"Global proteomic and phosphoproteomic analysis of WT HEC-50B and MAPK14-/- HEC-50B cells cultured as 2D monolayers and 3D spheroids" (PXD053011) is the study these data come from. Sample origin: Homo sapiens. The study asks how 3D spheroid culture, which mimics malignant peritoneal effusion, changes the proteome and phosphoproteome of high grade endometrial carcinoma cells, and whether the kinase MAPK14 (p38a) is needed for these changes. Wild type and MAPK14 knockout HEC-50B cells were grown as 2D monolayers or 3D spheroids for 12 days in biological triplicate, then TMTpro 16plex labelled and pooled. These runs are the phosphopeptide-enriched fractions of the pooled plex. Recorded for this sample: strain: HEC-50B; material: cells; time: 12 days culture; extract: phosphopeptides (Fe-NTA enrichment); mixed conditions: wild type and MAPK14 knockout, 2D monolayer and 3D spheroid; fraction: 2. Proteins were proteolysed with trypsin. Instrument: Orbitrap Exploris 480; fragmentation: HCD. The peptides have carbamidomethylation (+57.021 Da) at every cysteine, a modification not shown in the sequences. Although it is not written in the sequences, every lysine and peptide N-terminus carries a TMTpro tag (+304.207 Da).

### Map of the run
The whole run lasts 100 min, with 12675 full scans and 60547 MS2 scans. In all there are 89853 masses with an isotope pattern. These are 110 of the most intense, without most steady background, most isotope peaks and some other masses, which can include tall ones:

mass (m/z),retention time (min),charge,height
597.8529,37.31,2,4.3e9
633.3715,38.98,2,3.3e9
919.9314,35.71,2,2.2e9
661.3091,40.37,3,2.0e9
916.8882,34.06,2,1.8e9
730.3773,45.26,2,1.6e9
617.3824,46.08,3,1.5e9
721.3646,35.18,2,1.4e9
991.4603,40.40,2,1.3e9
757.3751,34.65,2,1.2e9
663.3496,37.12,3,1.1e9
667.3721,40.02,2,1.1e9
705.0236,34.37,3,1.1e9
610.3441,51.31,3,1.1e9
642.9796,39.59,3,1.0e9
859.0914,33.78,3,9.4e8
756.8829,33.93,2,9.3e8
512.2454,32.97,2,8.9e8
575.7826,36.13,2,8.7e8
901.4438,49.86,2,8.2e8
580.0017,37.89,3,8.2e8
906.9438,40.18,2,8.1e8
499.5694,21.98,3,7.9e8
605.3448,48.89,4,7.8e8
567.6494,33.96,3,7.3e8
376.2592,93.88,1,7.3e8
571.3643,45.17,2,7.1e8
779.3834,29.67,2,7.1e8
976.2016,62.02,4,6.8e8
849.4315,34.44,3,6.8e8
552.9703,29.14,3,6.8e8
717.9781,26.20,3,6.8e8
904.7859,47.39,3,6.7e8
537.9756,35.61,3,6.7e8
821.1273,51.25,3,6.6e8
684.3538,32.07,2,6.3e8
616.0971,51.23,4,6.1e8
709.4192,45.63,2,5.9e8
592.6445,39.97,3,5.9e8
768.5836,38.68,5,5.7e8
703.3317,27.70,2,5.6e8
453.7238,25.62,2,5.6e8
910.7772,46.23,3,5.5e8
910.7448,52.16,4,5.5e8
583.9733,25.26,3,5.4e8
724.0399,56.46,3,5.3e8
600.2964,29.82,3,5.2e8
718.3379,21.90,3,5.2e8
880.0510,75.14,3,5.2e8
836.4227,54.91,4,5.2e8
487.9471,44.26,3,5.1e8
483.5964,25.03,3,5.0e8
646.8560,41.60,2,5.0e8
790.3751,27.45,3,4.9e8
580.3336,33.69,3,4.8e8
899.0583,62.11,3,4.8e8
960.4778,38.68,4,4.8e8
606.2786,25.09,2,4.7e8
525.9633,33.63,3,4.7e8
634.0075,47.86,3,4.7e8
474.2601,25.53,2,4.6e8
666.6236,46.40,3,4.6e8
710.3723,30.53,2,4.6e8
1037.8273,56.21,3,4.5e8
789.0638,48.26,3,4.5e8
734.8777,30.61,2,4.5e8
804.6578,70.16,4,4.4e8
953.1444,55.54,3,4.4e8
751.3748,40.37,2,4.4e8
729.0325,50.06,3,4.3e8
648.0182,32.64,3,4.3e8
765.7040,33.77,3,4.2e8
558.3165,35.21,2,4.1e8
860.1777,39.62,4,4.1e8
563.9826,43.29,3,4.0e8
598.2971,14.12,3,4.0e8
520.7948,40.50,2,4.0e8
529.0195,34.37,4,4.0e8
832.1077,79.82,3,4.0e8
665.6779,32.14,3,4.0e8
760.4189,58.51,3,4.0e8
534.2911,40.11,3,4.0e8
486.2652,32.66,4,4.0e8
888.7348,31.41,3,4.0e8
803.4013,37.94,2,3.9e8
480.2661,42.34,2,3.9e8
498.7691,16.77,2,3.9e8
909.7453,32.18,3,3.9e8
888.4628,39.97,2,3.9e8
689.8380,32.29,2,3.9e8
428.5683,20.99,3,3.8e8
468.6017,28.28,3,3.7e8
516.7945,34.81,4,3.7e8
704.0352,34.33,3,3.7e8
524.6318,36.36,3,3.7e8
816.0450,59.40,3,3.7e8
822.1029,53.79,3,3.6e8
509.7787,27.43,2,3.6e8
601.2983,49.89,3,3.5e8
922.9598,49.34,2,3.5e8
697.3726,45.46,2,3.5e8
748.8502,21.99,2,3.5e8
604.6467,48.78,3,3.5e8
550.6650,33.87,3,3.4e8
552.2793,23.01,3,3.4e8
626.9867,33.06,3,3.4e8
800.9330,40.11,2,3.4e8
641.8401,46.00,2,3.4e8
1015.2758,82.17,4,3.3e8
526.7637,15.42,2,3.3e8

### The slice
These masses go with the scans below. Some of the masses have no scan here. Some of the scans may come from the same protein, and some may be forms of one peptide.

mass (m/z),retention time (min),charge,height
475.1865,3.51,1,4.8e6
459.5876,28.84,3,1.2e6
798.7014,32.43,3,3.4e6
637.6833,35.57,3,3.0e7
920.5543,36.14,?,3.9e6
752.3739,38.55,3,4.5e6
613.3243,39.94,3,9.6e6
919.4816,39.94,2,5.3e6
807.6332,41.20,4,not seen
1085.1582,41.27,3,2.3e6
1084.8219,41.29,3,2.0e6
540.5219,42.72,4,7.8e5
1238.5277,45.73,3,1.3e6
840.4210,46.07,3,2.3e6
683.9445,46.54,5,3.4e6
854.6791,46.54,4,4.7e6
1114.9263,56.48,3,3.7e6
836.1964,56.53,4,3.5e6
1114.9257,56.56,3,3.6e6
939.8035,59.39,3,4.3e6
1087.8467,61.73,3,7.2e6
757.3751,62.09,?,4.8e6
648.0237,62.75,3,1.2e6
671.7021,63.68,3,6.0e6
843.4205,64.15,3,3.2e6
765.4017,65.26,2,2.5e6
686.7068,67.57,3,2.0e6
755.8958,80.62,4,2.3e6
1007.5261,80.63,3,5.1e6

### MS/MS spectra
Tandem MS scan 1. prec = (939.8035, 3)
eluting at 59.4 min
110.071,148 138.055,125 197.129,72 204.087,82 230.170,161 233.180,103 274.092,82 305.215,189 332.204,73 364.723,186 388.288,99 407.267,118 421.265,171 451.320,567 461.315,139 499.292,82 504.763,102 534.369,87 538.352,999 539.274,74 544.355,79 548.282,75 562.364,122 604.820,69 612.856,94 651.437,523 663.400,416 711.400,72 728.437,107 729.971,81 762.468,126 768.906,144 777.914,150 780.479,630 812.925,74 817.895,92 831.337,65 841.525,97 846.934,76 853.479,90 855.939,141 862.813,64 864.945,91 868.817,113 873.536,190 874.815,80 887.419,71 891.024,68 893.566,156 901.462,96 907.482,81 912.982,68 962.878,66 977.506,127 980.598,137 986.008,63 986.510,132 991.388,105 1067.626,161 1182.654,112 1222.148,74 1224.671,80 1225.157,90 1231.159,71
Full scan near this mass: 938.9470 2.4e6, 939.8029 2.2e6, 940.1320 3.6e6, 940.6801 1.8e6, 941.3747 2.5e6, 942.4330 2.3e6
Peptide call: RTPS(ph)LS(ph)SLNSQDSSIEISK, probability 85%; or RTPS(ph)LSS(ph)LNSQDSSIEISK, probability 5%; or RT(ph)PSLS(ph)SLNSQDSSIEISK, probability 5%
Source protein: Kinase D-interacting substrate of 220 kDa (KIDINS220, Q9ULH0)
Interpreted peaks for the first candidate: 305.215 (cleaved tag); 364.723 (b4-H3PO4++); 421.265 (b5-H3PO4++); 451.320 (y1); 461.315 (b1); 504.763 (b6-H3PO4++); 534.369 (a2); 538.352 (y2); 544.355 (b2-H2O); 548.282 (b7-H3PO4++); 562.364 (b2); 604.820 (b8-H3PO4++); 651.437 (y3); 728.437 (b4-H3PO4); 762.468 (y4-H2O); 780.479 (y4); 841.525 (b5-H3PO4); 893.566 (y5); 980.598 (y6); 1067.626 (y7); 1182.654 (y8)

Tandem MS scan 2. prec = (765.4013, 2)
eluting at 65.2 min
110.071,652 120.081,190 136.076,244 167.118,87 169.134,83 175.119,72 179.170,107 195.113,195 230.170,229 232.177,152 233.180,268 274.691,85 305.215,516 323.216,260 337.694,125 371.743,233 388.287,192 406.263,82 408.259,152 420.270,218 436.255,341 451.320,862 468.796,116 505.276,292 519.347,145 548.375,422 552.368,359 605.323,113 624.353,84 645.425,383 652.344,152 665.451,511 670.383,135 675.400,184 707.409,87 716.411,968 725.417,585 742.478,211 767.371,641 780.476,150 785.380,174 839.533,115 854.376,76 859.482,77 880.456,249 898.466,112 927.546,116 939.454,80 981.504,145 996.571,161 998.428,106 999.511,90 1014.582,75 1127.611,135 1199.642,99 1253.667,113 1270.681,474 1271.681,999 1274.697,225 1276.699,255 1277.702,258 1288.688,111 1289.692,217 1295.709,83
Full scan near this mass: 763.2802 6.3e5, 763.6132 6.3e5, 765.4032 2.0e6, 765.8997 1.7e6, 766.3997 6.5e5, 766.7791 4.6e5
Peptide call: MS(ph)FDLTK, probability 99%
Source protein: Kinase D-interacting substrate of 220 kDa (KIDINS220, Q9ULH0)
Interpreted peaks: 120.081 (imm(F)); 305.215 (cleaved tag); 408.259 (a1); 436.255 (b1); 451.320 (y1); 505.276 (b2-H3PO4); 552.368 (y2); 652.344 (b3-H3PO4); 665.451 (y3); 716.411 (prec-H3PO4++); 767.371 (b4-H3PO4); 780.476 (y4); 880.456 (b5-H3PO4); 927.546 (y5); 981.504 (b6-H3PO4); 996.571 (y6-H3PO4)

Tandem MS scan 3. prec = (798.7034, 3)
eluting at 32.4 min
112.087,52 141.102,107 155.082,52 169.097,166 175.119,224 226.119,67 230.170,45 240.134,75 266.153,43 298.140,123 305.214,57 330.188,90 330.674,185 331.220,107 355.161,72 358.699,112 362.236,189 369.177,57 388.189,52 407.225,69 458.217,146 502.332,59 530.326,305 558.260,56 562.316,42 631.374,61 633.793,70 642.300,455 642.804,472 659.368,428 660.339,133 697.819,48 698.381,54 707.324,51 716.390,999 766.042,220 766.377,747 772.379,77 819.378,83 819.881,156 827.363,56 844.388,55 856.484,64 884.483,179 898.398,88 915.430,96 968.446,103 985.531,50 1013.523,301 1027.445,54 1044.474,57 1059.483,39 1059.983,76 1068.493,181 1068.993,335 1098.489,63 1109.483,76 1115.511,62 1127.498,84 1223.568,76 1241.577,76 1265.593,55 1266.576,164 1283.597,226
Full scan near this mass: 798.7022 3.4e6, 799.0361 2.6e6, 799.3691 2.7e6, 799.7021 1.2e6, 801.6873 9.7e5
Peptide call: GPAEGPAEPAAEAS(ph)DEAERR, probability 99%
Source protein: Transmembrane protein 132A (TMEM132A, Q24JP5)
Interpreted peaks: 112.087 (imm(R-NH3)); 141.102 (int PA-CO); 155.082 (int GP); 169.097 (int PA); 175.119 (y1); 226.119 (int GPA); 240.134 (int PAA); 266.153 (y4++); 298.140 (int PAE); 305.214 (cleaved tag); 330.674 (y5++); 331.220 (y2); 355.161 (int PAEG); 362.236 (b1); 369.177 (int AEPA); 388.189 (y6++); 458.217 (y8-H3PO4++); 502.332 (a3); 530.326 (b3); 558.260 (y10-H3PO4++); 631.374 (a4); 642.300 (y12-H3PO4++); 642.804 (y12-H3PO4++ iso1); 659.368 (b4); 660.339 (y5); 698.381 (b5-H2O); 716.390 (b5); 766.042 (prec-H3PO4+++); 819.378 (y16-H3PO4++); 819.881 (y16-H3PO4++ iso1); 844.388 (y7-H3PO4); 856.484 (a7); 884.483 (b7); 915.430 (y8-H3PO4); 985.531 (a8); 1013.523 (b8); 1044.474 (y9-H3PO4); 1115.511 (y10-H3PO4); 1283.597 (y12-H3PO4)

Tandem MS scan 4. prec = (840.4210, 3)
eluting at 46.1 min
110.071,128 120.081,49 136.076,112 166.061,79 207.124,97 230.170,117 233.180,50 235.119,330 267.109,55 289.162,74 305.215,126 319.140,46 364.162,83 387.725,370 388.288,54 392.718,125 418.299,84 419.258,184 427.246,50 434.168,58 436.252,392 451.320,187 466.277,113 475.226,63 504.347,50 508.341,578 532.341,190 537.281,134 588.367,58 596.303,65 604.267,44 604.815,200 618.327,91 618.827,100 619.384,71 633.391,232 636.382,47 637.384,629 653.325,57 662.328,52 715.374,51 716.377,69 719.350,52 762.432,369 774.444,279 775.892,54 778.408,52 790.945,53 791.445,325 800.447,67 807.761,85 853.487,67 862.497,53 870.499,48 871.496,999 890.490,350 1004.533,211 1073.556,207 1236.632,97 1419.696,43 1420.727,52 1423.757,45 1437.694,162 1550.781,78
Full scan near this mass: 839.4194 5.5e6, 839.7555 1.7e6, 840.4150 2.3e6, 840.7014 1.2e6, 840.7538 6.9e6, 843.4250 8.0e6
Peptide call: NLTEQNS(ph)YSNIPHEGK, probability 90%; or NLTEQNSYS(ph)NIPHEGK, probability 5%
Source protein: Constitutive coactivator of PPAR-gamma-like protein 1 (FAM120A, Q9NZB2) (or a close relative)
Interpreted peaks for the first candidate: 110.071 (imm(H)); 136.076 (imm(Y)); 207.124 (int PH-CO); 235.119 (int PH); 267.109 (int HE); 305.215 (cleaved tag); 364.162 (int PHE); 387.725 (y4++); 419.258 (b1); 427.246 (y5-H2O++); 436.252 (y5++); 451.320 (y1); 504.347 (a2); 508.341 (y2); 532.341 (b2); 633.391 (b3); 637.384 (y3); 762.432 (b4); 774.444 (y4); 807.761 (prec-H3PO4+++); 853.487 (y5-H2O); 862.497 (a5); 871.496 (y5); 890.490 (b5); 1004.533 (b6); 1073.556 (b7-H3PO4); 1437.694 (b10-H3PO4); 1550.781 (b11-H3PO4)

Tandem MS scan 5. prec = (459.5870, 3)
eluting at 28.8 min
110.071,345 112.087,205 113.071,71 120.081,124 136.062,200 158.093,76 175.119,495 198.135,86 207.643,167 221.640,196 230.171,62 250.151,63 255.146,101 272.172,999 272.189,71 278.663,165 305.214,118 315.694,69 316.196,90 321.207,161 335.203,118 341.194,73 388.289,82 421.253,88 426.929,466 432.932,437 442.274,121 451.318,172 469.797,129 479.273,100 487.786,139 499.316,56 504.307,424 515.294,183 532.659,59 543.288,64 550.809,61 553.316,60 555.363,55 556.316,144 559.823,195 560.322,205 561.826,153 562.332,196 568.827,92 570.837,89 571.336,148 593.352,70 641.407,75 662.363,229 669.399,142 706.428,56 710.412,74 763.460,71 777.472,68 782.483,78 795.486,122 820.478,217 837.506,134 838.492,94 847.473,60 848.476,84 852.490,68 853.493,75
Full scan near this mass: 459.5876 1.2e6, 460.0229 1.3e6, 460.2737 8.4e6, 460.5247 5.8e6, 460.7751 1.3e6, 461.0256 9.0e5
Peptide call: HGGLIRS(ph)PR, probability 99%
Source protein: Splicing factor U2AF 65 kDa subunit (U2AF2, P26368)
Interpreted peaks: 110.071 (imm(H)); 112.087 (imm(R-NH3)); 158.093 (y1-NH3); 175.119 (y1); 221.640 (b1++); 250.151 (b2++); 255.146 (y2-NH3); 272.172 (y2); 278.663 (b3++); 305.214 (cleaved tag); 335.203 (b4++); 341.194 (y3-H3PO4); 426.929 (prec-H3PO4+++); 442.274 (b1); 469.797 (b6++); 504.307 (b7-H3PO4++); 556.316 (b3); 641.407 (a4); 669.399 (b4); 782.483 (b5); 837.506 (y8-H3PO4)

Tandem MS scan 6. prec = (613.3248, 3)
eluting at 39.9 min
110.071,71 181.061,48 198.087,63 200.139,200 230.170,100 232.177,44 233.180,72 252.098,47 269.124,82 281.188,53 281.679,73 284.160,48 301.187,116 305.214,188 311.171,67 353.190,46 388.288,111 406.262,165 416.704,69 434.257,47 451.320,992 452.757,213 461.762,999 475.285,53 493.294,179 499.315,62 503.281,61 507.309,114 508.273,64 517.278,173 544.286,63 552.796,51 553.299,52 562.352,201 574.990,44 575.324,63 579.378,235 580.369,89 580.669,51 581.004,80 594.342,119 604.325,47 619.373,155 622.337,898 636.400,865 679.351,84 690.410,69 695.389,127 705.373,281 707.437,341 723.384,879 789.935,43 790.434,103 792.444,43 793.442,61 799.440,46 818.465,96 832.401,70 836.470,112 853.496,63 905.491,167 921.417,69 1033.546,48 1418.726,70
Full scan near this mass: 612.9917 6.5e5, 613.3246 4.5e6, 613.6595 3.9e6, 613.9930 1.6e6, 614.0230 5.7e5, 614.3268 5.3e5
Peptide call: TSETLS(ph)QAGQK, probability 99%
Source protein: Tumor protein D52 (TPD52, P55327)
Interpreted peaks: 281.679 (y2-NH3++); 305.214 (cleaved tag); 406.262 (b1); 451.320 (y1); 452.757 (y6-H3PO4++); 475.285 (b2-H2O); 493.294 (b2); 562.352 (y2-NH3); 579.378 (y2); 580.669 (prec-H3PO4+++); 581.004 (prec-H3PO4+++ iso1); 594.342 (a3); 604.325 (b3-H2O); 619.373 (y3-NH3); 622.337 (b3); 636.400 (y3); 690.410 (y4-NH3); 695.389 (a4); 705.373 (b4-H2O); 707.437 (y4); 723.384 (b4); 818.465 (b5-H2O); 836.470 (b5); 905.491 (b6-H3PO4); 1033.546 (b7-H3PO4)

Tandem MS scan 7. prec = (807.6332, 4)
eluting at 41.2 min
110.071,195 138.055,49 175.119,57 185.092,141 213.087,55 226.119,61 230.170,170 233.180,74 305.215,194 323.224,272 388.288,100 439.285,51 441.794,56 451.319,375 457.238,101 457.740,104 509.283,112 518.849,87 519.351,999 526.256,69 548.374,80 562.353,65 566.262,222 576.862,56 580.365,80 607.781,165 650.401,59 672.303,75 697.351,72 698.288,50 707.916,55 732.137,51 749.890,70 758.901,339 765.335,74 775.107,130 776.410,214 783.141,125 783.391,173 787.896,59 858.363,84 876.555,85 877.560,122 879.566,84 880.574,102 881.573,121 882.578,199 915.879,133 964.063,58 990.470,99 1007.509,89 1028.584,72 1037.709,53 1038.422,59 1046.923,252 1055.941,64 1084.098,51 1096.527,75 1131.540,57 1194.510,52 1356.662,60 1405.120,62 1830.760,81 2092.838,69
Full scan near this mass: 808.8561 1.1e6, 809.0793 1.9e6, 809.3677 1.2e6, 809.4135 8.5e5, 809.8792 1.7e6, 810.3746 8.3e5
Peptide call: EREHCDT(ph)EGEADDFDPGKK, probability 99%
Source protein: Bromodomain-containing protein 9 (BRD9, Q9H8M2)
Interpreted peaks: 110.071 (imm(H)); 185.092 (int DP-CO); 213.087 (int DP); 305.215 (cleaved tag); 451.319 (y1); 519.351 (y4++); 562.353 (a2); 566.262 (b6++); 576.862 (y5++); 607.781 (b7-H3PO4++); 650.401 (y6++); 672.303 (b8-H3PO4++); 707.916 (y7++); 765.335 (b10-H3PO4++); 783.141 (prec-H3PO4++++); 783.391 (prec-H3PO4++++ iso1); 858.363 (b12-H3PO4++); 915.879 (b13-H3PO4++); 1037.709 (y4); 1038.422 (b14++); 1046.923 (b15-H3PO4++); 1131.540 (b6); 1830.760 (b13-H3PO4); 2092.838 (b15-H3PO4)

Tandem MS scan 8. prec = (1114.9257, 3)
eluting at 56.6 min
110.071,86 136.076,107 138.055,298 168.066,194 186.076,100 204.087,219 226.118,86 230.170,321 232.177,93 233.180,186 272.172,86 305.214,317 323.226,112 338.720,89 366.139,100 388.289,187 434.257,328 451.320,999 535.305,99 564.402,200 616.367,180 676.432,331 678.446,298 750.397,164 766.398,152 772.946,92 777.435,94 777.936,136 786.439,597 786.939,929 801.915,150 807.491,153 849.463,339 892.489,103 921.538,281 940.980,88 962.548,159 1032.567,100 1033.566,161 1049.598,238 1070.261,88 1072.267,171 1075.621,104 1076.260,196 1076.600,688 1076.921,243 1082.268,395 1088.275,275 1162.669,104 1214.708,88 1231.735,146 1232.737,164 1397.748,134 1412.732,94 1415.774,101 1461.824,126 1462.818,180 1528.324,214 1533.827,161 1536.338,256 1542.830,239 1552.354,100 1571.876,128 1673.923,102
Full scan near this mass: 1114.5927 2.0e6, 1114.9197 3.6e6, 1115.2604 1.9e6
Peptide call: ETSQVILRPSSS(ph)PNPTTIQNENLK at M+1, probability 80%; or ETSQVILRPSS(ph)SPNPTTIQNENLK at M+1, probability 10%; or ETSQVILRPSSS(ph)PN(deam)PTTIQNENLK, probability 5%
Source protein: Kinase D-interacting substrate of 220 kDa (KIDINS220, Q9ULH0)
Interpreted peaks for the first candidate: 305.214 (cleaved tag); 434.257 (b1); 451.320 (y1); 535.305 (b2); 564.402 (y2); 616.367 (b8++); 678.446 (y3); 750.397 (b4); 786.439 (b12-H3PO4++); 786.939 (b12-H3PO4++ iso1); 807.491 (y4); 849.463 (b5); 921.538 (y5); 940.980 (b14++); 962.548 (b6); 1032.567 (y6-NH3); 1033.566 (y6-NH3 iso1); 1049.598 (y6); 1075.621 (b7); 1162.669 (y7); 1214.708 (b8-NH3); 1231.735 (b8); 1232.737 (b8 iso1); 1461.824 (y10); 1462.818 (y10 iso1); 1571.876 (b12-H3PO4)

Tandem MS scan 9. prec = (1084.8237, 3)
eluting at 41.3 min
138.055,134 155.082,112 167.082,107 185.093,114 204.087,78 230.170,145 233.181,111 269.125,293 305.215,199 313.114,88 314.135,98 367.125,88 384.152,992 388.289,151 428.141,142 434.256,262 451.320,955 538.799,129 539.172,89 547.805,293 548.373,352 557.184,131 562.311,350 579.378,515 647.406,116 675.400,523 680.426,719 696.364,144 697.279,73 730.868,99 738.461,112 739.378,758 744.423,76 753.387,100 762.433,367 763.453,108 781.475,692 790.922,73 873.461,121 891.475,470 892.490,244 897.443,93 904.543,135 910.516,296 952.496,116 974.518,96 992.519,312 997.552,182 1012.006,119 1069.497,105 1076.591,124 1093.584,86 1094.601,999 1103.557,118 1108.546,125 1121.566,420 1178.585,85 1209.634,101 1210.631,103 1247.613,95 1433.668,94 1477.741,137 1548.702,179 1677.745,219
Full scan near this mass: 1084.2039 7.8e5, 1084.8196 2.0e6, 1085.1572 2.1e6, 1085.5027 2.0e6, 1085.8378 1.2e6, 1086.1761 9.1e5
Peptide call: EQLSETEGS(ph)GEDEPGNDPSETTQK, probability 99%
Source protein: Ubiquitin carboxyl-terminal hydrolase 4 (USP4, Q13107)
Interpreted peaks: 155.082 (int PG); 167.082 (int PS-H2O); 185.093 (int PS); 269.125 (int PGN); 305.215 (cleaved tag); 314.135 (int PSE); 384.152 (int PGND); 434.256 (b1); 451.320 (y1); 538.799 (y7-H2O++); 547.805 (y7++); 562.311 (b2); 579.378 (y2); 647.406 (a3); 675.400 (b3); 680.426 (y3); 730.868 (y11-NH3++); 739.378 (y11++); 744.423 (b4-H2O); 762.433 (b4); 781.475 (y4); 873.461 (b5-H2O); 891.475 (b5); 910.516 (y5); 974.518 (b6-H2O); 992.519 (b6); 997.552 (y6); 1076.591 (y7-H2O); 1094.601 (y7); 1103.557 (b7-H2O); 1121.566 (b7); 1178.585 (b8); 1209.634 (y8); 1210.631 (y8 iso1); 1247.613 (b9-H3PO4); 1433.668 (b11-H3PO4); 1477.741 (y11); 1548.702 (b12-H3PO4); 1677.745 (b13-H3PO4)

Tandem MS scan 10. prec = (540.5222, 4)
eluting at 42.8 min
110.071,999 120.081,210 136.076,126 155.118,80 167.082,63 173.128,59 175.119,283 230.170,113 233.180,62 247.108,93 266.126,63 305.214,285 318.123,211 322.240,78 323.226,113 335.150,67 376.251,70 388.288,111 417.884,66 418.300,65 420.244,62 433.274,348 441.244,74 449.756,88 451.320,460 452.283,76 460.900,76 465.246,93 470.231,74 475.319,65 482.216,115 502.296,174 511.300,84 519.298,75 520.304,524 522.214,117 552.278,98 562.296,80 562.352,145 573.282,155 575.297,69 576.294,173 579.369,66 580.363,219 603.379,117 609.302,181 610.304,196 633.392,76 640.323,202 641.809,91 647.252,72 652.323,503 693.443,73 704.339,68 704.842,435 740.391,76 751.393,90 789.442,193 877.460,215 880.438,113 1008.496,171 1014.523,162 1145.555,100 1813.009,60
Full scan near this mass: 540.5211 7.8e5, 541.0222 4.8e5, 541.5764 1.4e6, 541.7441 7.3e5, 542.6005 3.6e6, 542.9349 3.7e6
Peptide call: QSIEDHHQEVIGFCR, probability 99%
Source protein: Constitutive coactivator of PPAR-gamma-like protein 1 (FAM120A, Q9NZB2)
Interpreted peaks: 110.071 (imm(H)); 120.081 (imm(F)); 175.119 (y1); 266.126 (int HQ); 305.214 (cleaved tag); 318.123 (y2-NH3); 335.150 (y2); 433.274 (b1); 470.231 (b9+++); 482.216 (y3); 502.296 (b2-H2O); 520.304 (b2); 522.214 (y4-NH3); 573.282 (y9++); 576.294 (b7++); 633.392 (b3); 640.323 (b8++); 641.809 (y10++); 652.323 (y5); 704.842 (b9++); 751.393 (y6); 877.460 (b5); 880.438 (y7); 1008.496 (y8); 1014.523 (b6); 1145.555 (y9)

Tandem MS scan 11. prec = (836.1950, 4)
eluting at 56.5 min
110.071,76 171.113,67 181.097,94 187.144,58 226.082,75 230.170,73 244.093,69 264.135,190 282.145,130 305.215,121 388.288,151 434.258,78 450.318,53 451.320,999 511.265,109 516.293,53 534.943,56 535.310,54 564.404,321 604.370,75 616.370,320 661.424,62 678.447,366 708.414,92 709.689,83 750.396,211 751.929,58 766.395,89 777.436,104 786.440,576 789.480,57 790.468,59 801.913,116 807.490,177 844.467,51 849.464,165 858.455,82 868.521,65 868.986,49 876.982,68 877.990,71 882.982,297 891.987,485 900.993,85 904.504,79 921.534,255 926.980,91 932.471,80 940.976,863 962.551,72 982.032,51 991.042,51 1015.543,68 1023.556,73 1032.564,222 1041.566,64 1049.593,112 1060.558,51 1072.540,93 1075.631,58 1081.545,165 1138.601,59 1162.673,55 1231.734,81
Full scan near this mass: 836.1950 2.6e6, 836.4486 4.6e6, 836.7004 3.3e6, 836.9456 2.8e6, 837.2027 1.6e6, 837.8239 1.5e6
Peptide call: ETSQVILRPSSS(ph)PNPTTIQNENLK, probability 95%
Source protein: Kinase D-interacting substrate of 220 kDa (KIDINS220, Q9ULH0)
Interpreted peaks: 226.082 (int NE-H2O); 244.093 (int NE); 305.215 (cleaved tag); 434.258 (b1); 451.320 (y1); 516.293 (y6-H2O++); 535.310 (b2); 564.404 (y2); 616.370 (b8++); 661.424 (y3-NH3); 678.447 (y3); 708.414 (b10++); 750.396 (b4); 751.929 (b11++); 786.440 (b12-H3PO4++); 789.480 (y4-H2O); 790.468 (y4-NH3); 807.490 (y4); 849.464 (b5); 891.987 (b14-H3PO4++); 904.504 (y5-NH3); 921.534 (y5); 932.471 (b14-NH3++); 940.976 (b14++); 962.551 (b6); 991.042 (b16-H3PO4++); 1032.564 (y6-NH3); 1041.566 (b17-H3PO4++); 1049.593 (y6); 1075.631 (b7); 1081.545 (b17-H2O++); 1162.673 (y7); 1231.734 (b8)

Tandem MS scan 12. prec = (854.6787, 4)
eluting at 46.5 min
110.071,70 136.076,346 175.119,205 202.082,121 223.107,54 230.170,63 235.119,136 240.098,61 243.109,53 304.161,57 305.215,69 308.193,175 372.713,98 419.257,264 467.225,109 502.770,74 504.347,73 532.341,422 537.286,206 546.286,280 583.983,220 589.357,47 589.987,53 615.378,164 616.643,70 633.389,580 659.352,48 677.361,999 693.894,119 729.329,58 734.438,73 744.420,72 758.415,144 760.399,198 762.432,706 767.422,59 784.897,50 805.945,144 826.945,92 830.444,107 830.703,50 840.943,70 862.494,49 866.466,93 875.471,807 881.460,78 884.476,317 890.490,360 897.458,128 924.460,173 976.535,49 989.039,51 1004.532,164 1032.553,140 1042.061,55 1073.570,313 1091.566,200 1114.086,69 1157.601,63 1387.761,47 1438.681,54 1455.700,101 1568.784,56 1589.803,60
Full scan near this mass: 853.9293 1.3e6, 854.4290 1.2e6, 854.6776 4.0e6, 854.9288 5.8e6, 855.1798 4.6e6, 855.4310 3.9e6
Against scan 4, the neutral mass is about 896.44 Da heavier. The peaks in common include scan 4's b1, b2, b3, b4, b5 and b6.
Peptide call: NLTEQNSYSNIPHEGKHT(ph)PLYER, probability 99%
Source protein: Constitutive coactivator of PPAR-gamma-like protein 1 (FAM120A, Q9NZB2) (or a close relative)
Interpreted peaks: 110.071 (imm(H)); 136.076 (imm(Y)); 175.119 (y1); 202.082 (int NS); 235.119 (int PH); 243.109 (int QN); 304.161 (y2); 305.215 (cleaved tag); 419.257 (b1); 467.225 (y3); 504.347 (a2); 532.341 (b2); 615.378 (b3-H2O); 616.643 (y12+++); 633.389 (b3); 659.352 (y5-H2O); 677.361 (y5); 693.894 (y9-H3PO4++); 734.438 (a4); 744.420 (b4-H2O); 758.415 (y10-H3PO4++); 760.399 (y6-H3PO4); 762.432 (b4); 826.945 (y11-H3PO4++); 862.494 (a5); 875.471 (y12-H3PO4++); 890.490 (b5); 897.458 (y7-H3PO4); 924.460 (y12++); 976.535 (a6); 989.039 (y14-H3PO4++); 1004.532 (b6); 1032.553 (y15-H3PO4++); 1091.566 (b7); 1114.086 (y16-H3PO4++); 1157.601 (y17-H3PO4++); 1438.681 (b10-NH3); 1455.700 (b10); 1568.784 (b11)

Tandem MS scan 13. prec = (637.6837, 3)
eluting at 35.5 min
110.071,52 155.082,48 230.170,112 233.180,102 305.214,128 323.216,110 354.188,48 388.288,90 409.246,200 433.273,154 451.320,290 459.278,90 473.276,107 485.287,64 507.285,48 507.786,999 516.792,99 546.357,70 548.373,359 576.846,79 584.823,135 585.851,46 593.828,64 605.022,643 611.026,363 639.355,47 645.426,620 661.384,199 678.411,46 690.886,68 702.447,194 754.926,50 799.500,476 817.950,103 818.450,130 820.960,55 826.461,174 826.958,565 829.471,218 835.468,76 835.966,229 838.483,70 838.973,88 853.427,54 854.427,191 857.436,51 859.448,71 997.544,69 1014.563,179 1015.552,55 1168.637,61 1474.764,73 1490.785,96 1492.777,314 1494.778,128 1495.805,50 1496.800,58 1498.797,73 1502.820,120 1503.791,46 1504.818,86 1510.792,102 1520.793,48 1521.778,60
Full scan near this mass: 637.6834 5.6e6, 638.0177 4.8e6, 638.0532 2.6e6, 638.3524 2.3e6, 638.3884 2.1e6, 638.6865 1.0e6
Peptide call: QLDRQS(ph)PGPPK, probability 99%
Source protein: Transmembrane protein 132A (TMEM132A, Q24JP5)
Interpreted peaks: 155.082 (int PG); 305.214 (cleaved tag); 323.216 (y3++); 409.246 (b4++); 433.273 (b1); 451.320 (y1); 473.276 (b5++); 507.786 (b6-H3PO4++); 546.357 (b2); 548.373 (y2); 576.846 (y8-H3PO4++); 584.823 (b8-H3PO4++); 605.022 (prec-H3PO4+++); 645.426 (y3); 661.384 (b3); 702.447 (y4); 799.500 (y5); 1014.563 (b6-H3PO4); 1168.637 (b8-H3PO4)

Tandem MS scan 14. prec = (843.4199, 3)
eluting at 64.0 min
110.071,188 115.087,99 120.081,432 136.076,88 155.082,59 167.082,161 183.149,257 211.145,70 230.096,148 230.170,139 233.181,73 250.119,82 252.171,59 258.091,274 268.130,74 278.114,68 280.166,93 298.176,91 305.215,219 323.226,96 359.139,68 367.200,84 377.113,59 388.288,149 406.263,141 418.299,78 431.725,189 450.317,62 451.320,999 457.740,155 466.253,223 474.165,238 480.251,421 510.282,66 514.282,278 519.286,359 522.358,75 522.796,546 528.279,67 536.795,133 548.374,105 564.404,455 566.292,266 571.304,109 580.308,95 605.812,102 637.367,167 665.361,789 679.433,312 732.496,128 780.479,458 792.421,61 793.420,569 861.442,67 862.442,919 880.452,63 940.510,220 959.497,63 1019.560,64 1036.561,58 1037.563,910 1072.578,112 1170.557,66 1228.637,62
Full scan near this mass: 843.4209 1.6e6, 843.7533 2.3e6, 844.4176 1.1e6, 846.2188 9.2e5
Peptide call: QGWGEPLEATVIT(ph)T(ph)EK at M+1, probability 30%; or QGWGEPLEAT(ph)VIT(ph)TEK at M+1, probability 20%; or QGWGEPLEAT(ph)VITT(ph)EK at M+1, probability 5%; or anything else, probability 45%
Source protein: Protein sidekick-1 (SDK1, Q7Z5N4), if the peptide is right
Interpreted peaks for the first candidate: 305.215 (cleaved tag); 451.320 (y1); 862.442 (b5); 959.497 (b6); 1072.578 (b7); 1228.637 (y8-H3PO4)

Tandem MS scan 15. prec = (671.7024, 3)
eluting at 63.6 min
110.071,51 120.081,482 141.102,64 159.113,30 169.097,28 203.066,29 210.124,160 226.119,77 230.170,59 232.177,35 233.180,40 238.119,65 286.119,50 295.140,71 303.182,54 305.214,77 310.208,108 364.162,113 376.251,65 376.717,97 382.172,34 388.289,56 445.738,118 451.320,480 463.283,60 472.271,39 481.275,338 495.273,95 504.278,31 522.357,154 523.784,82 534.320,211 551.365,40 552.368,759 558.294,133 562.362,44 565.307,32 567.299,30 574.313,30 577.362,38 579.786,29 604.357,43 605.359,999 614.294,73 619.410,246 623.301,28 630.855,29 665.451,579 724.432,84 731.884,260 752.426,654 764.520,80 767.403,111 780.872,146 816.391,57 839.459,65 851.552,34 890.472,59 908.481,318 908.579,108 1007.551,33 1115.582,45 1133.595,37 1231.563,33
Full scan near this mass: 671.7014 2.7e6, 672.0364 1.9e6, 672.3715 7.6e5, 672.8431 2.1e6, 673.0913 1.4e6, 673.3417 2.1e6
Peptide call: ASAAFSS(ph)VGSVITK, probability 98%
Source protein: Tumor protein D52 (TPD52, P55327)
Interpreted peaks: 120.081 (imm(F)); 305.214 (cleaved tag); 376.251 (b1); 451.320 (y1); 463.283 (b2); 534.320 (b3); 552.368 (y2); 577.362 (a4); 605.359 (b4); 665.451 (y3); 724.432 (a5); 731.884 (y11-NH3++); 752.426 (b5); 764.520 (y4); 767.403 (y12-NH3++); 839.459 (b6); 851.552 (y5); 908.481 (b7-H3PO4); 908.579 (y6); 1007.551 (b8-H3PO4); 1231.563 (b10-H2O)

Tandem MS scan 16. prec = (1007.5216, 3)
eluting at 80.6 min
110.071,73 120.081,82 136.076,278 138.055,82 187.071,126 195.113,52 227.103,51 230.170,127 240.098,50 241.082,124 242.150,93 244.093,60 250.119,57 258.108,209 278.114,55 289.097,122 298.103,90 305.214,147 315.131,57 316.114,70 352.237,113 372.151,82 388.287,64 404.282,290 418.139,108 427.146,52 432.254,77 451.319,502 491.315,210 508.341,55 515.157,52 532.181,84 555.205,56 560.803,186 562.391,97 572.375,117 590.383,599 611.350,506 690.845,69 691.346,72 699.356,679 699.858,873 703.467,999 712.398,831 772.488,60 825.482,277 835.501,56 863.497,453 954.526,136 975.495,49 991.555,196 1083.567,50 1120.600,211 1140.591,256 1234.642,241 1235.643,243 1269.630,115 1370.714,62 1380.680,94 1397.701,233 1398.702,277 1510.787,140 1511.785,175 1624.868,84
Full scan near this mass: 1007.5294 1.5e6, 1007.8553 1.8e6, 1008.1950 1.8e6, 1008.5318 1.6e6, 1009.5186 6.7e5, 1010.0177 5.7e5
Peptide call: VSVLCQENYLIQEGEEITCK, probability 99%
Source protein: Complement factor H (CFH, P08603)
Interpreted peaks: 136.076 (imm(Y)); 187.071 (int EG); 240.098 (int QE-H2O); 242.150 (int IQ); 244.093 (int EN); 250.119 (int NY-CO); 258.108 (int QE); 278.114 (int NY); 289.097 (int CQ); 298.103 (int EGE-H2O); 305.214 (cleaved tag); 315.131 (int QEG); 316.114 (int EGE); 372.151 (int QEN); 404.282 (b1); 418.139 (int CQE); 451.319 (y1); 491.315 (b2); 532.181 (int CQEN); 562.391 (a3); 572.375 (b3-H2O); 590.383 (b3); 611.350 (y2); 699.356 (y9++); 699.858 (y9++ iso1); 703.467 (b4); 712.398 (y3); 825.482 (y4); 835.501 (a5); 863.497 (b5); 954.526 (y5); 991.555 (b6); 1083.567 (y6); 1120.600 (b7); 1140.591 (y7); 1234.642 (b8); 1235.643 (b8 iso1); 1269.630 (y8); 1380.680 (b9-NH3); 1397.701 (b9); 1398.702 (b9 iso1); 1510.787 (b10); 1511.785 (b10 iso1)

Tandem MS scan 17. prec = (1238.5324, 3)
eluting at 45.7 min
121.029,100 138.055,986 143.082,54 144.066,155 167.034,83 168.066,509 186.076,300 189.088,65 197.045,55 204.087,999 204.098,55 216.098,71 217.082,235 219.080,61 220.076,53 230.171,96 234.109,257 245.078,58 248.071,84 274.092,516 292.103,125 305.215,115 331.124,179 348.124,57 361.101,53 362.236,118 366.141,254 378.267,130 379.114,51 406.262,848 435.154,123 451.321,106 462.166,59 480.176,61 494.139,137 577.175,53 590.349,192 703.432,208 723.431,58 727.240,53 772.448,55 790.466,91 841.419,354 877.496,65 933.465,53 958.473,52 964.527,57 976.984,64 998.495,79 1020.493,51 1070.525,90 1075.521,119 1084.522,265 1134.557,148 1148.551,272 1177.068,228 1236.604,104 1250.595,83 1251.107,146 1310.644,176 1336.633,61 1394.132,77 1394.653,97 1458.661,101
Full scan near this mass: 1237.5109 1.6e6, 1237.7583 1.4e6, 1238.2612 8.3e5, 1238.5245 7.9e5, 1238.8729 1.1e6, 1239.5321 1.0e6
Peptide call: TPSLSSSGSSDGGTRPSSSQQGFGDDEACSMDTN, probability 99%
Source protein: Ubiquitin carboxyl-terminal hydrolase 4 (USP4, Q13107)
Interpreted peaks: 216.098 (y2-H2O); 217.082 (y2-NH3); 219.080 (int SM); 220.076 (int CS-CO); 234.109 (y2); 245.078 (int DE); 248.071 (int CS); 305.215 (cleaved tag); 331.124 (y3-H2O); 348.124 (int MDT); 361.101 (int CSM-H2O); 378.267 (a1); 379.114 (int CSM); 406.262 (b1); 435.154 (int FGDD); 462.166 (y4-H2O); 480.176 (y4); 494.139 (int CSMD); 590.349 (b3); 703.432 (b4); 727.240 (y6); 772.448 (b5-H2O); 790.466 (b5); 841.419 (b15++); 877.496 (b6); 933.465 (b17++); 964.527 (b7); 976.984 (b18++); 1020.493 (b19++); 1075.521 (b20-H2O++); 1084.522 (b20++); 1148.551 (b21++); 1177.068 (b22++); 1250.595 (b23++); 1251.107 (b23++ iso1); 1310.644 (b11); 1336.633 (b25++); 1394.132 (b26++); 1458.661 (b27++)

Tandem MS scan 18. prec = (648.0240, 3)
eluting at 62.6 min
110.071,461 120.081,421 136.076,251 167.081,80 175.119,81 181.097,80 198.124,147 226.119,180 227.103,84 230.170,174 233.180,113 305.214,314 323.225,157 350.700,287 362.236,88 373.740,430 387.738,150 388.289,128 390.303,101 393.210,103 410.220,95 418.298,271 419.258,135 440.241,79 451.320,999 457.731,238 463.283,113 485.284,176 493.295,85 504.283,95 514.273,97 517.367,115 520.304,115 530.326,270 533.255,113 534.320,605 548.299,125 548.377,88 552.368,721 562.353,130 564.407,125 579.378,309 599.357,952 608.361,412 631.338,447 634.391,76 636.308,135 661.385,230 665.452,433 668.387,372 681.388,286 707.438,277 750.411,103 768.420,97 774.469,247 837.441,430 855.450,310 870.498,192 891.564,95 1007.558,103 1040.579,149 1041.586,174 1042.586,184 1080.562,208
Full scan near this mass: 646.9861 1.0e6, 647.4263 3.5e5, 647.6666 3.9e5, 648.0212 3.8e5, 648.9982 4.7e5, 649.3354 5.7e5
Relative to scan 15, this peptide measures about 71.04 Da lighter. Shared peaks include that scan's y1, y2 and y3. Moved by the same mass: that scan's b3 to 463.283 (b2 here), b4 to 534.320 (b3 here), b5 to 681.388 (b4 here), b6 to 768.420 (b5 here).
Peptide call: SAAFSSVGS(ph)VITK, probability 90%; or SAAFSS(ph)VGSVITK, probability 10%
Source protein: Tumor protein D52 (TPD52, P55327)
Interpreted peaks for the first candidate: 120.081 (imm(F)); 305.214 (cleaved tag); 451.320 (y1); 463.283 (b2); 534.320 (b3); 552.368 (y2); 631.338 (y9++); 665.452 (y3); 681.388 (b4); 750.411 (b5-H2O); 768.420 (b5); 837.441 (b6-H2O); 855.450 (b6); 1080.562 (b9-H3PO4)

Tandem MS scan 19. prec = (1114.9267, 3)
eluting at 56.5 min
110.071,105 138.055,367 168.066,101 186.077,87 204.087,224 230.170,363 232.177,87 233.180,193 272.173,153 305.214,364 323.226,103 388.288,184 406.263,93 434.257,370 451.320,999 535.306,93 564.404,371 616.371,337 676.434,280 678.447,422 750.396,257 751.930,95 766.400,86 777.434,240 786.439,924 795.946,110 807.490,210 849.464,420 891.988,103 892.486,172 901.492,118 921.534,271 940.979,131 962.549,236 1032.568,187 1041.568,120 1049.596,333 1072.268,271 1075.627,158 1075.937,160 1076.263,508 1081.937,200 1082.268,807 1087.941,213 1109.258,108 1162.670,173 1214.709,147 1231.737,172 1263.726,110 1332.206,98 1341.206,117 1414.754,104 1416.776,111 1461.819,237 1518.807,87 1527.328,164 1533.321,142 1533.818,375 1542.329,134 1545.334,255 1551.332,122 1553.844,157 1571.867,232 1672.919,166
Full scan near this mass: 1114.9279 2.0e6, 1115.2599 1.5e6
Peptide call: ETSQVILRPSSS(ph)PNPTTIQNENLK at M+1, probability 95%
Source protein: Kinase D-interacting substrate of 220 kDa (KIDINS220, Q9ULH0)
Interpreted peaks: 305.214 (cleaved tag); 406.263 (a1); 434.257 (b1); 451.320 (y1); 535.306 (b2); 564.404 (y2); 616.371 (b8++); 678.447 (y3); 750.396 (b4); 751.930 (b11++); 786.439 (b12-H3PO4++); 807.490 (y4); 849.464 (b5); 891.988 (b14-H3PO4++); 892.486 (b14-H3PO4++ iso1); 921.534 (y5); 940.979 (b14++); 962.549 (b6); 1032.568 (y6-NH3); 1041.568 (b17-H3PO4++); 1049.596 (y6); 1075.627 (b7); 1081.937 (prec-H3PO4+++); 1082.268 (prec-H3PO4+++ iso1); 1162.670 (y7); 1214.709 (b8-NH3); 1231.737 (b8); 1263.726 (y8); 1461.819 (y10); 1571.867 (b12-H3PO4); 1672.919 (y12)

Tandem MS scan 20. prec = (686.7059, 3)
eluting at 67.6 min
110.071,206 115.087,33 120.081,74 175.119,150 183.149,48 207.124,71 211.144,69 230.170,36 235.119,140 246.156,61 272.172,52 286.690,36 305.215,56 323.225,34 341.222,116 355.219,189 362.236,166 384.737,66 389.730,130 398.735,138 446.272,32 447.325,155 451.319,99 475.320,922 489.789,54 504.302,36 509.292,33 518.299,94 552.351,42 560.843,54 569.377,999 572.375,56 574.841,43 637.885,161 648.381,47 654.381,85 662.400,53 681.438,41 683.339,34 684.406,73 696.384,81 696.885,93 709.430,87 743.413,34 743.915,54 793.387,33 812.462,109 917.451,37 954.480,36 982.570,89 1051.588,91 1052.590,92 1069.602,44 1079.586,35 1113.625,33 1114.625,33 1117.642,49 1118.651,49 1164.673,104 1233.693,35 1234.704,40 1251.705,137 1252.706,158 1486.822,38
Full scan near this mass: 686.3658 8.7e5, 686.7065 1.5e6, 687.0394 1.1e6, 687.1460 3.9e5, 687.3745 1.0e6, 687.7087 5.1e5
Peptide call: GIPHS(ph)LSGLQDPIIAR, probability 85%; or GIPHSLS(ph)GLQDPIIAR, probability 15%
Source protein: Kinase D-interacting substrate of 220 kDa (KIDINS220, Q9ULH0)
Interpreted peaks for the first candidate: 110.071 (imm(H)); 175.119 (y1); 183.149 (int IP-CO); 207.124 (int PH-CO); 211.144 (int IP); 235.119 (int PH); 246.156 (y2); 305.215 (cleaved tag); 355.219 (b4++); 362.236 (b1); 389.730 (b5-H3PO4++); 446.272 (b6-H3PO4++); 447.325 (a2); 475.320 (b2); 489.789 (b7-H3PO4++); 518.299 (b8-H3PO4++); 552.351 (y5-NH3); 569.377 (y5); 572.375 (b3); 574.841 (b9-H3PO4++); 681.438 (a4); 684.406 (y6); 696.384 (b11-H3PO4++); 696.885 (b11-H3PO4++ iso1); 709.430 (b4); 743.413 (y14-H3PO4++); 743.915 (y14-H3PO4++ iso1); 812.462 (y7); 982.570 (y9); 1051.588 (y10-H2O); 1052.590 (y10-H2O iso1); 1069.602 (y10); 1164.673 (y11-H2O); 1251.705 (y12-H3PO4); 1252.706 (y12-H3PO4 iso1)

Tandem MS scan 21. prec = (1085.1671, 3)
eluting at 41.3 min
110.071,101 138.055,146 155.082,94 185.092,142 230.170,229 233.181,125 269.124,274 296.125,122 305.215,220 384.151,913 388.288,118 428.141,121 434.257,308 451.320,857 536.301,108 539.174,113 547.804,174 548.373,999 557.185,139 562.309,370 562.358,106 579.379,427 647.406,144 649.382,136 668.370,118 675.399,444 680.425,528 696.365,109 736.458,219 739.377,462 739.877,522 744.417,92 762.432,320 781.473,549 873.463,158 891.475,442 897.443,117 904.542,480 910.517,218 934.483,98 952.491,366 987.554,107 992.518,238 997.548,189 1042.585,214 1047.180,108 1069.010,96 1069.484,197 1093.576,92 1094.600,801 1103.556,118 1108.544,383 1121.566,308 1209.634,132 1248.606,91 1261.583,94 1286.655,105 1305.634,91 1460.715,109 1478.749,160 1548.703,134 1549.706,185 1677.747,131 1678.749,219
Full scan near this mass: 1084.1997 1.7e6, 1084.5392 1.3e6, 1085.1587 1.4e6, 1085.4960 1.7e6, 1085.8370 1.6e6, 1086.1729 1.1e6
Peptide call: EQLSETEGS(ph)GEDEPGNDPSETTQK at M+1, probability 85%; or anything else, probability 15%
Source protein: Ubiquitin carboxyl-terminal hydrolase 4 (USP4, Q13107)
Interpreted peaks: 155.082 (int PG); 185.092 (int PS); 269.124 (int PGN); 305.215 (cleaved tag); 384.151 (int PGND); 434.257 (b1); 451.320 (y1); 547.804 (y7++); 579.379 (y2); 647.406 (a3); 675.399 (b3); 680.425 (y3); 739.377 (y11++); 739.877 (y11++ iso1); 744.417 (b4-H2O); 762.432 (b4); 781.473 (y4); 873.463 (b5-H2O); 891.475 (b5); 910.517 (y5); 992.518 (b6); 997.548 (y6); 1093.576 (a7); 1094.600 (y7); 1103.556 (b7-H2O); 1121.566 (b7); 1209.634 (y8); 1460.715 (y11-NH3); 1548.703 (b12-H3PO4); 1549.706 (b12-H3PO4 iso1); 1677.747 (b13-H3PO4); 1678.749 (b13-H3PO4 iso1)

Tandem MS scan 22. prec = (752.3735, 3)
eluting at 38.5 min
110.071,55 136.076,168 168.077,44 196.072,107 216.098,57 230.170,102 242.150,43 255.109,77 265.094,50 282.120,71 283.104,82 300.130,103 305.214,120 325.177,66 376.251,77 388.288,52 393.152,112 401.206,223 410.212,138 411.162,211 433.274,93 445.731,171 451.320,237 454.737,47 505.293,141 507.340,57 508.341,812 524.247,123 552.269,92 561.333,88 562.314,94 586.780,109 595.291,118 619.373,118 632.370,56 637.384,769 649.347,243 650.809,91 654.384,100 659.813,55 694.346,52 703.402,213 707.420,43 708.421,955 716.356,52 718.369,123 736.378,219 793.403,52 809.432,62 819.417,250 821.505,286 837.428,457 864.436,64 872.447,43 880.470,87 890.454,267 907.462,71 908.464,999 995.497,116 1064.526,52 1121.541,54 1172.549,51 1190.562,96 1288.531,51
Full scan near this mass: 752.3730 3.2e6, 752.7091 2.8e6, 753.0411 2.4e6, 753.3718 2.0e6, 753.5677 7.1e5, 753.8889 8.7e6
Peptide call: AEGSSTASS(ph)GSQLAEGK, probability 70%; or AEGSSTASSGS(ph)QLAEGK, probability 25%
Source protein: Constitutive coactivator of PPAR-gamma-like protein 1 (FAM120A, Q9NZB2)
Interpreted peaks for the first candidate: 216.098 (int SQ); 242.150 (int QL); 305.214 (cleaved tag); 376.251 (b1); 451.320 (y1); 505.293 (b2); 508.341 (y2); 562.314 (b3); 619.373 (y3-H2O); 637.384 (y3); 649.347 (b4); 708.421 (y4); 718.369 (b5-H2O); 736.378 (b5); 809.432 (a6); 819.417 (b6-H2O); 821.505 (y5); 837.428 (b6); 880.470 (a7); 890.454 (b7-H2O); 908.464 (b7); 995.497 (b8); 1064.526 (b9-H3PO4); 1121.541 (b10-H3PO4); 1288.531 (b11-H2O)

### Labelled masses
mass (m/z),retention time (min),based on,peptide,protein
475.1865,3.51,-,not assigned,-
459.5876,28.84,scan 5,HGGLIRS(ph)PR,U2AF2
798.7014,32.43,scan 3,GPAEGPAEPAAEAS(ph)DEAERR,TMEM132A
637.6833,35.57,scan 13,QLDRQS(ph)PGPPK,TMEM132A
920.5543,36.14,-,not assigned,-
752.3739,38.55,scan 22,AEGSSTASS(ph)GSQLAEGK (site uncertain),FAM120A
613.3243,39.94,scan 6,TSETLS(ph)QAGQK,TPD52
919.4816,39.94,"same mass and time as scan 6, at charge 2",TSETLS(ph)QAGQK,TPD52
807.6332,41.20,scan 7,EREHCDT(ph)EGEADDFDPGKK,BRD9
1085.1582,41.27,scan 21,EQLSETEGS(ph)GEDEPGNDPSETTQK at M+1,USP4
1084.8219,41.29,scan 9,EQLSETEGS(ph)GEDEPGNDPSETTQK,USP4
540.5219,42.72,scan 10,QSIEDHHQEVIGFCR,FAM120A
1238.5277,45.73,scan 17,TPSLSSSGSSDGGTRPSSSQQGFGDDEACSMDTN,USP4
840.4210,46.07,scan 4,NLTEQNS(ph)YSNIPHEGK (site uncertain),FAM120A (or a close relative)
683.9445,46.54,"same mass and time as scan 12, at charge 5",NLTEQNSYSNIPHEGKHT(ph)PLYER,FAM120A (or a close relative)
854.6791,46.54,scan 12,NLTEQNSYSNIPHEGKHT(ph)PLYER,FAM120A (or a close relative)
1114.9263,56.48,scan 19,ETSQVILRPSSS(ph)PNPTTIQNENLK at M+1,KIDINS220
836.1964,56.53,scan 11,ETSQVILRPSSS(ph)PNPTTIQNENLK,KIDINS220
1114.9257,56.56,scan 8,ETSQVILRPSSS(ph)PNPTTIQNENLK at M+1 (modification uncertain),KIDINS220
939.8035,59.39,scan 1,RTPS(ph)LS(ph)SLNSQDSSIEISK (site uncertain),KIDINS220
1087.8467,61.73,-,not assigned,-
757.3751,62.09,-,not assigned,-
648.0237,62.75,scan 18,SAAFSSVGS(ph)VITK (site uncertain),TPD52
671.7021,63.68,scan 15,ASAAFSS(ph)VGSVITK,TPD52
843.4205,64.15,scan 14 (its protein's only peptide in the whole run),QGWGEPLEATVIT(ph)T(ph)EK at M+1 (only a guess),"SDK1, if the peptide is right (rests on one peptide)"
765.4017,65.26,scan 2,MS(ph)FDLTK,KIDINS220
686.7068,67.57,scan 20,GIPHS(ph)LSGLQDPIIAR (site uncertain),KIDINS220
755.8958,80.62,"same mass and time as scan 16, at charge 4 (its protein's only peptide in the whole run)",VSVLCQENYLIQEGEEITCK,CFH (rests on one peptide)
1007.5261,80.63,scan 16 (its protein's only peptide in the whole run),VSVLCQENYLIQEGEEITCK,CFH (rests on one peptide)

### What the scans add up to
- Scans 1, 2, 8, 11, 19 and 20: 4 peptides of Kinase D-interacting substrate of 220 kDa (KIDINS220, Q9ULH0). These scans cover residues 917-923, 1356-1374, 1627-1642 and 1707-1730 of its 1771 residues.
- Scans 3 and 13: 2 peptides of Transmembrane protein 132A (TMEM132A, Q24JP5). These scans cover residues 516-535 and 908-918 of its 1023 residues.
- Scans 4, 10, 12 and 22: 4 peptides of Constitutive coactivator of PPAR-gamma-like protein 1 (FAM120A, Q9NZB2). These scans cover residues 161-175, 411-433 and 503-519 of its 1118 residues. 2 of the peptides could also come from a close relative.
- Scans 6, 15 and 18: 3 peptides of Tumor protein D52 (TPD52, P55327). These scans cover residues 139-163 of its 224 residues.
- Scans 9, 17 and 21: 2 peptides of Ubiquitin carboxyl-terminal hydrolase 4 (USP4, Q13107). These scans cover residues 672-695 and 930-963 of its 963 residues.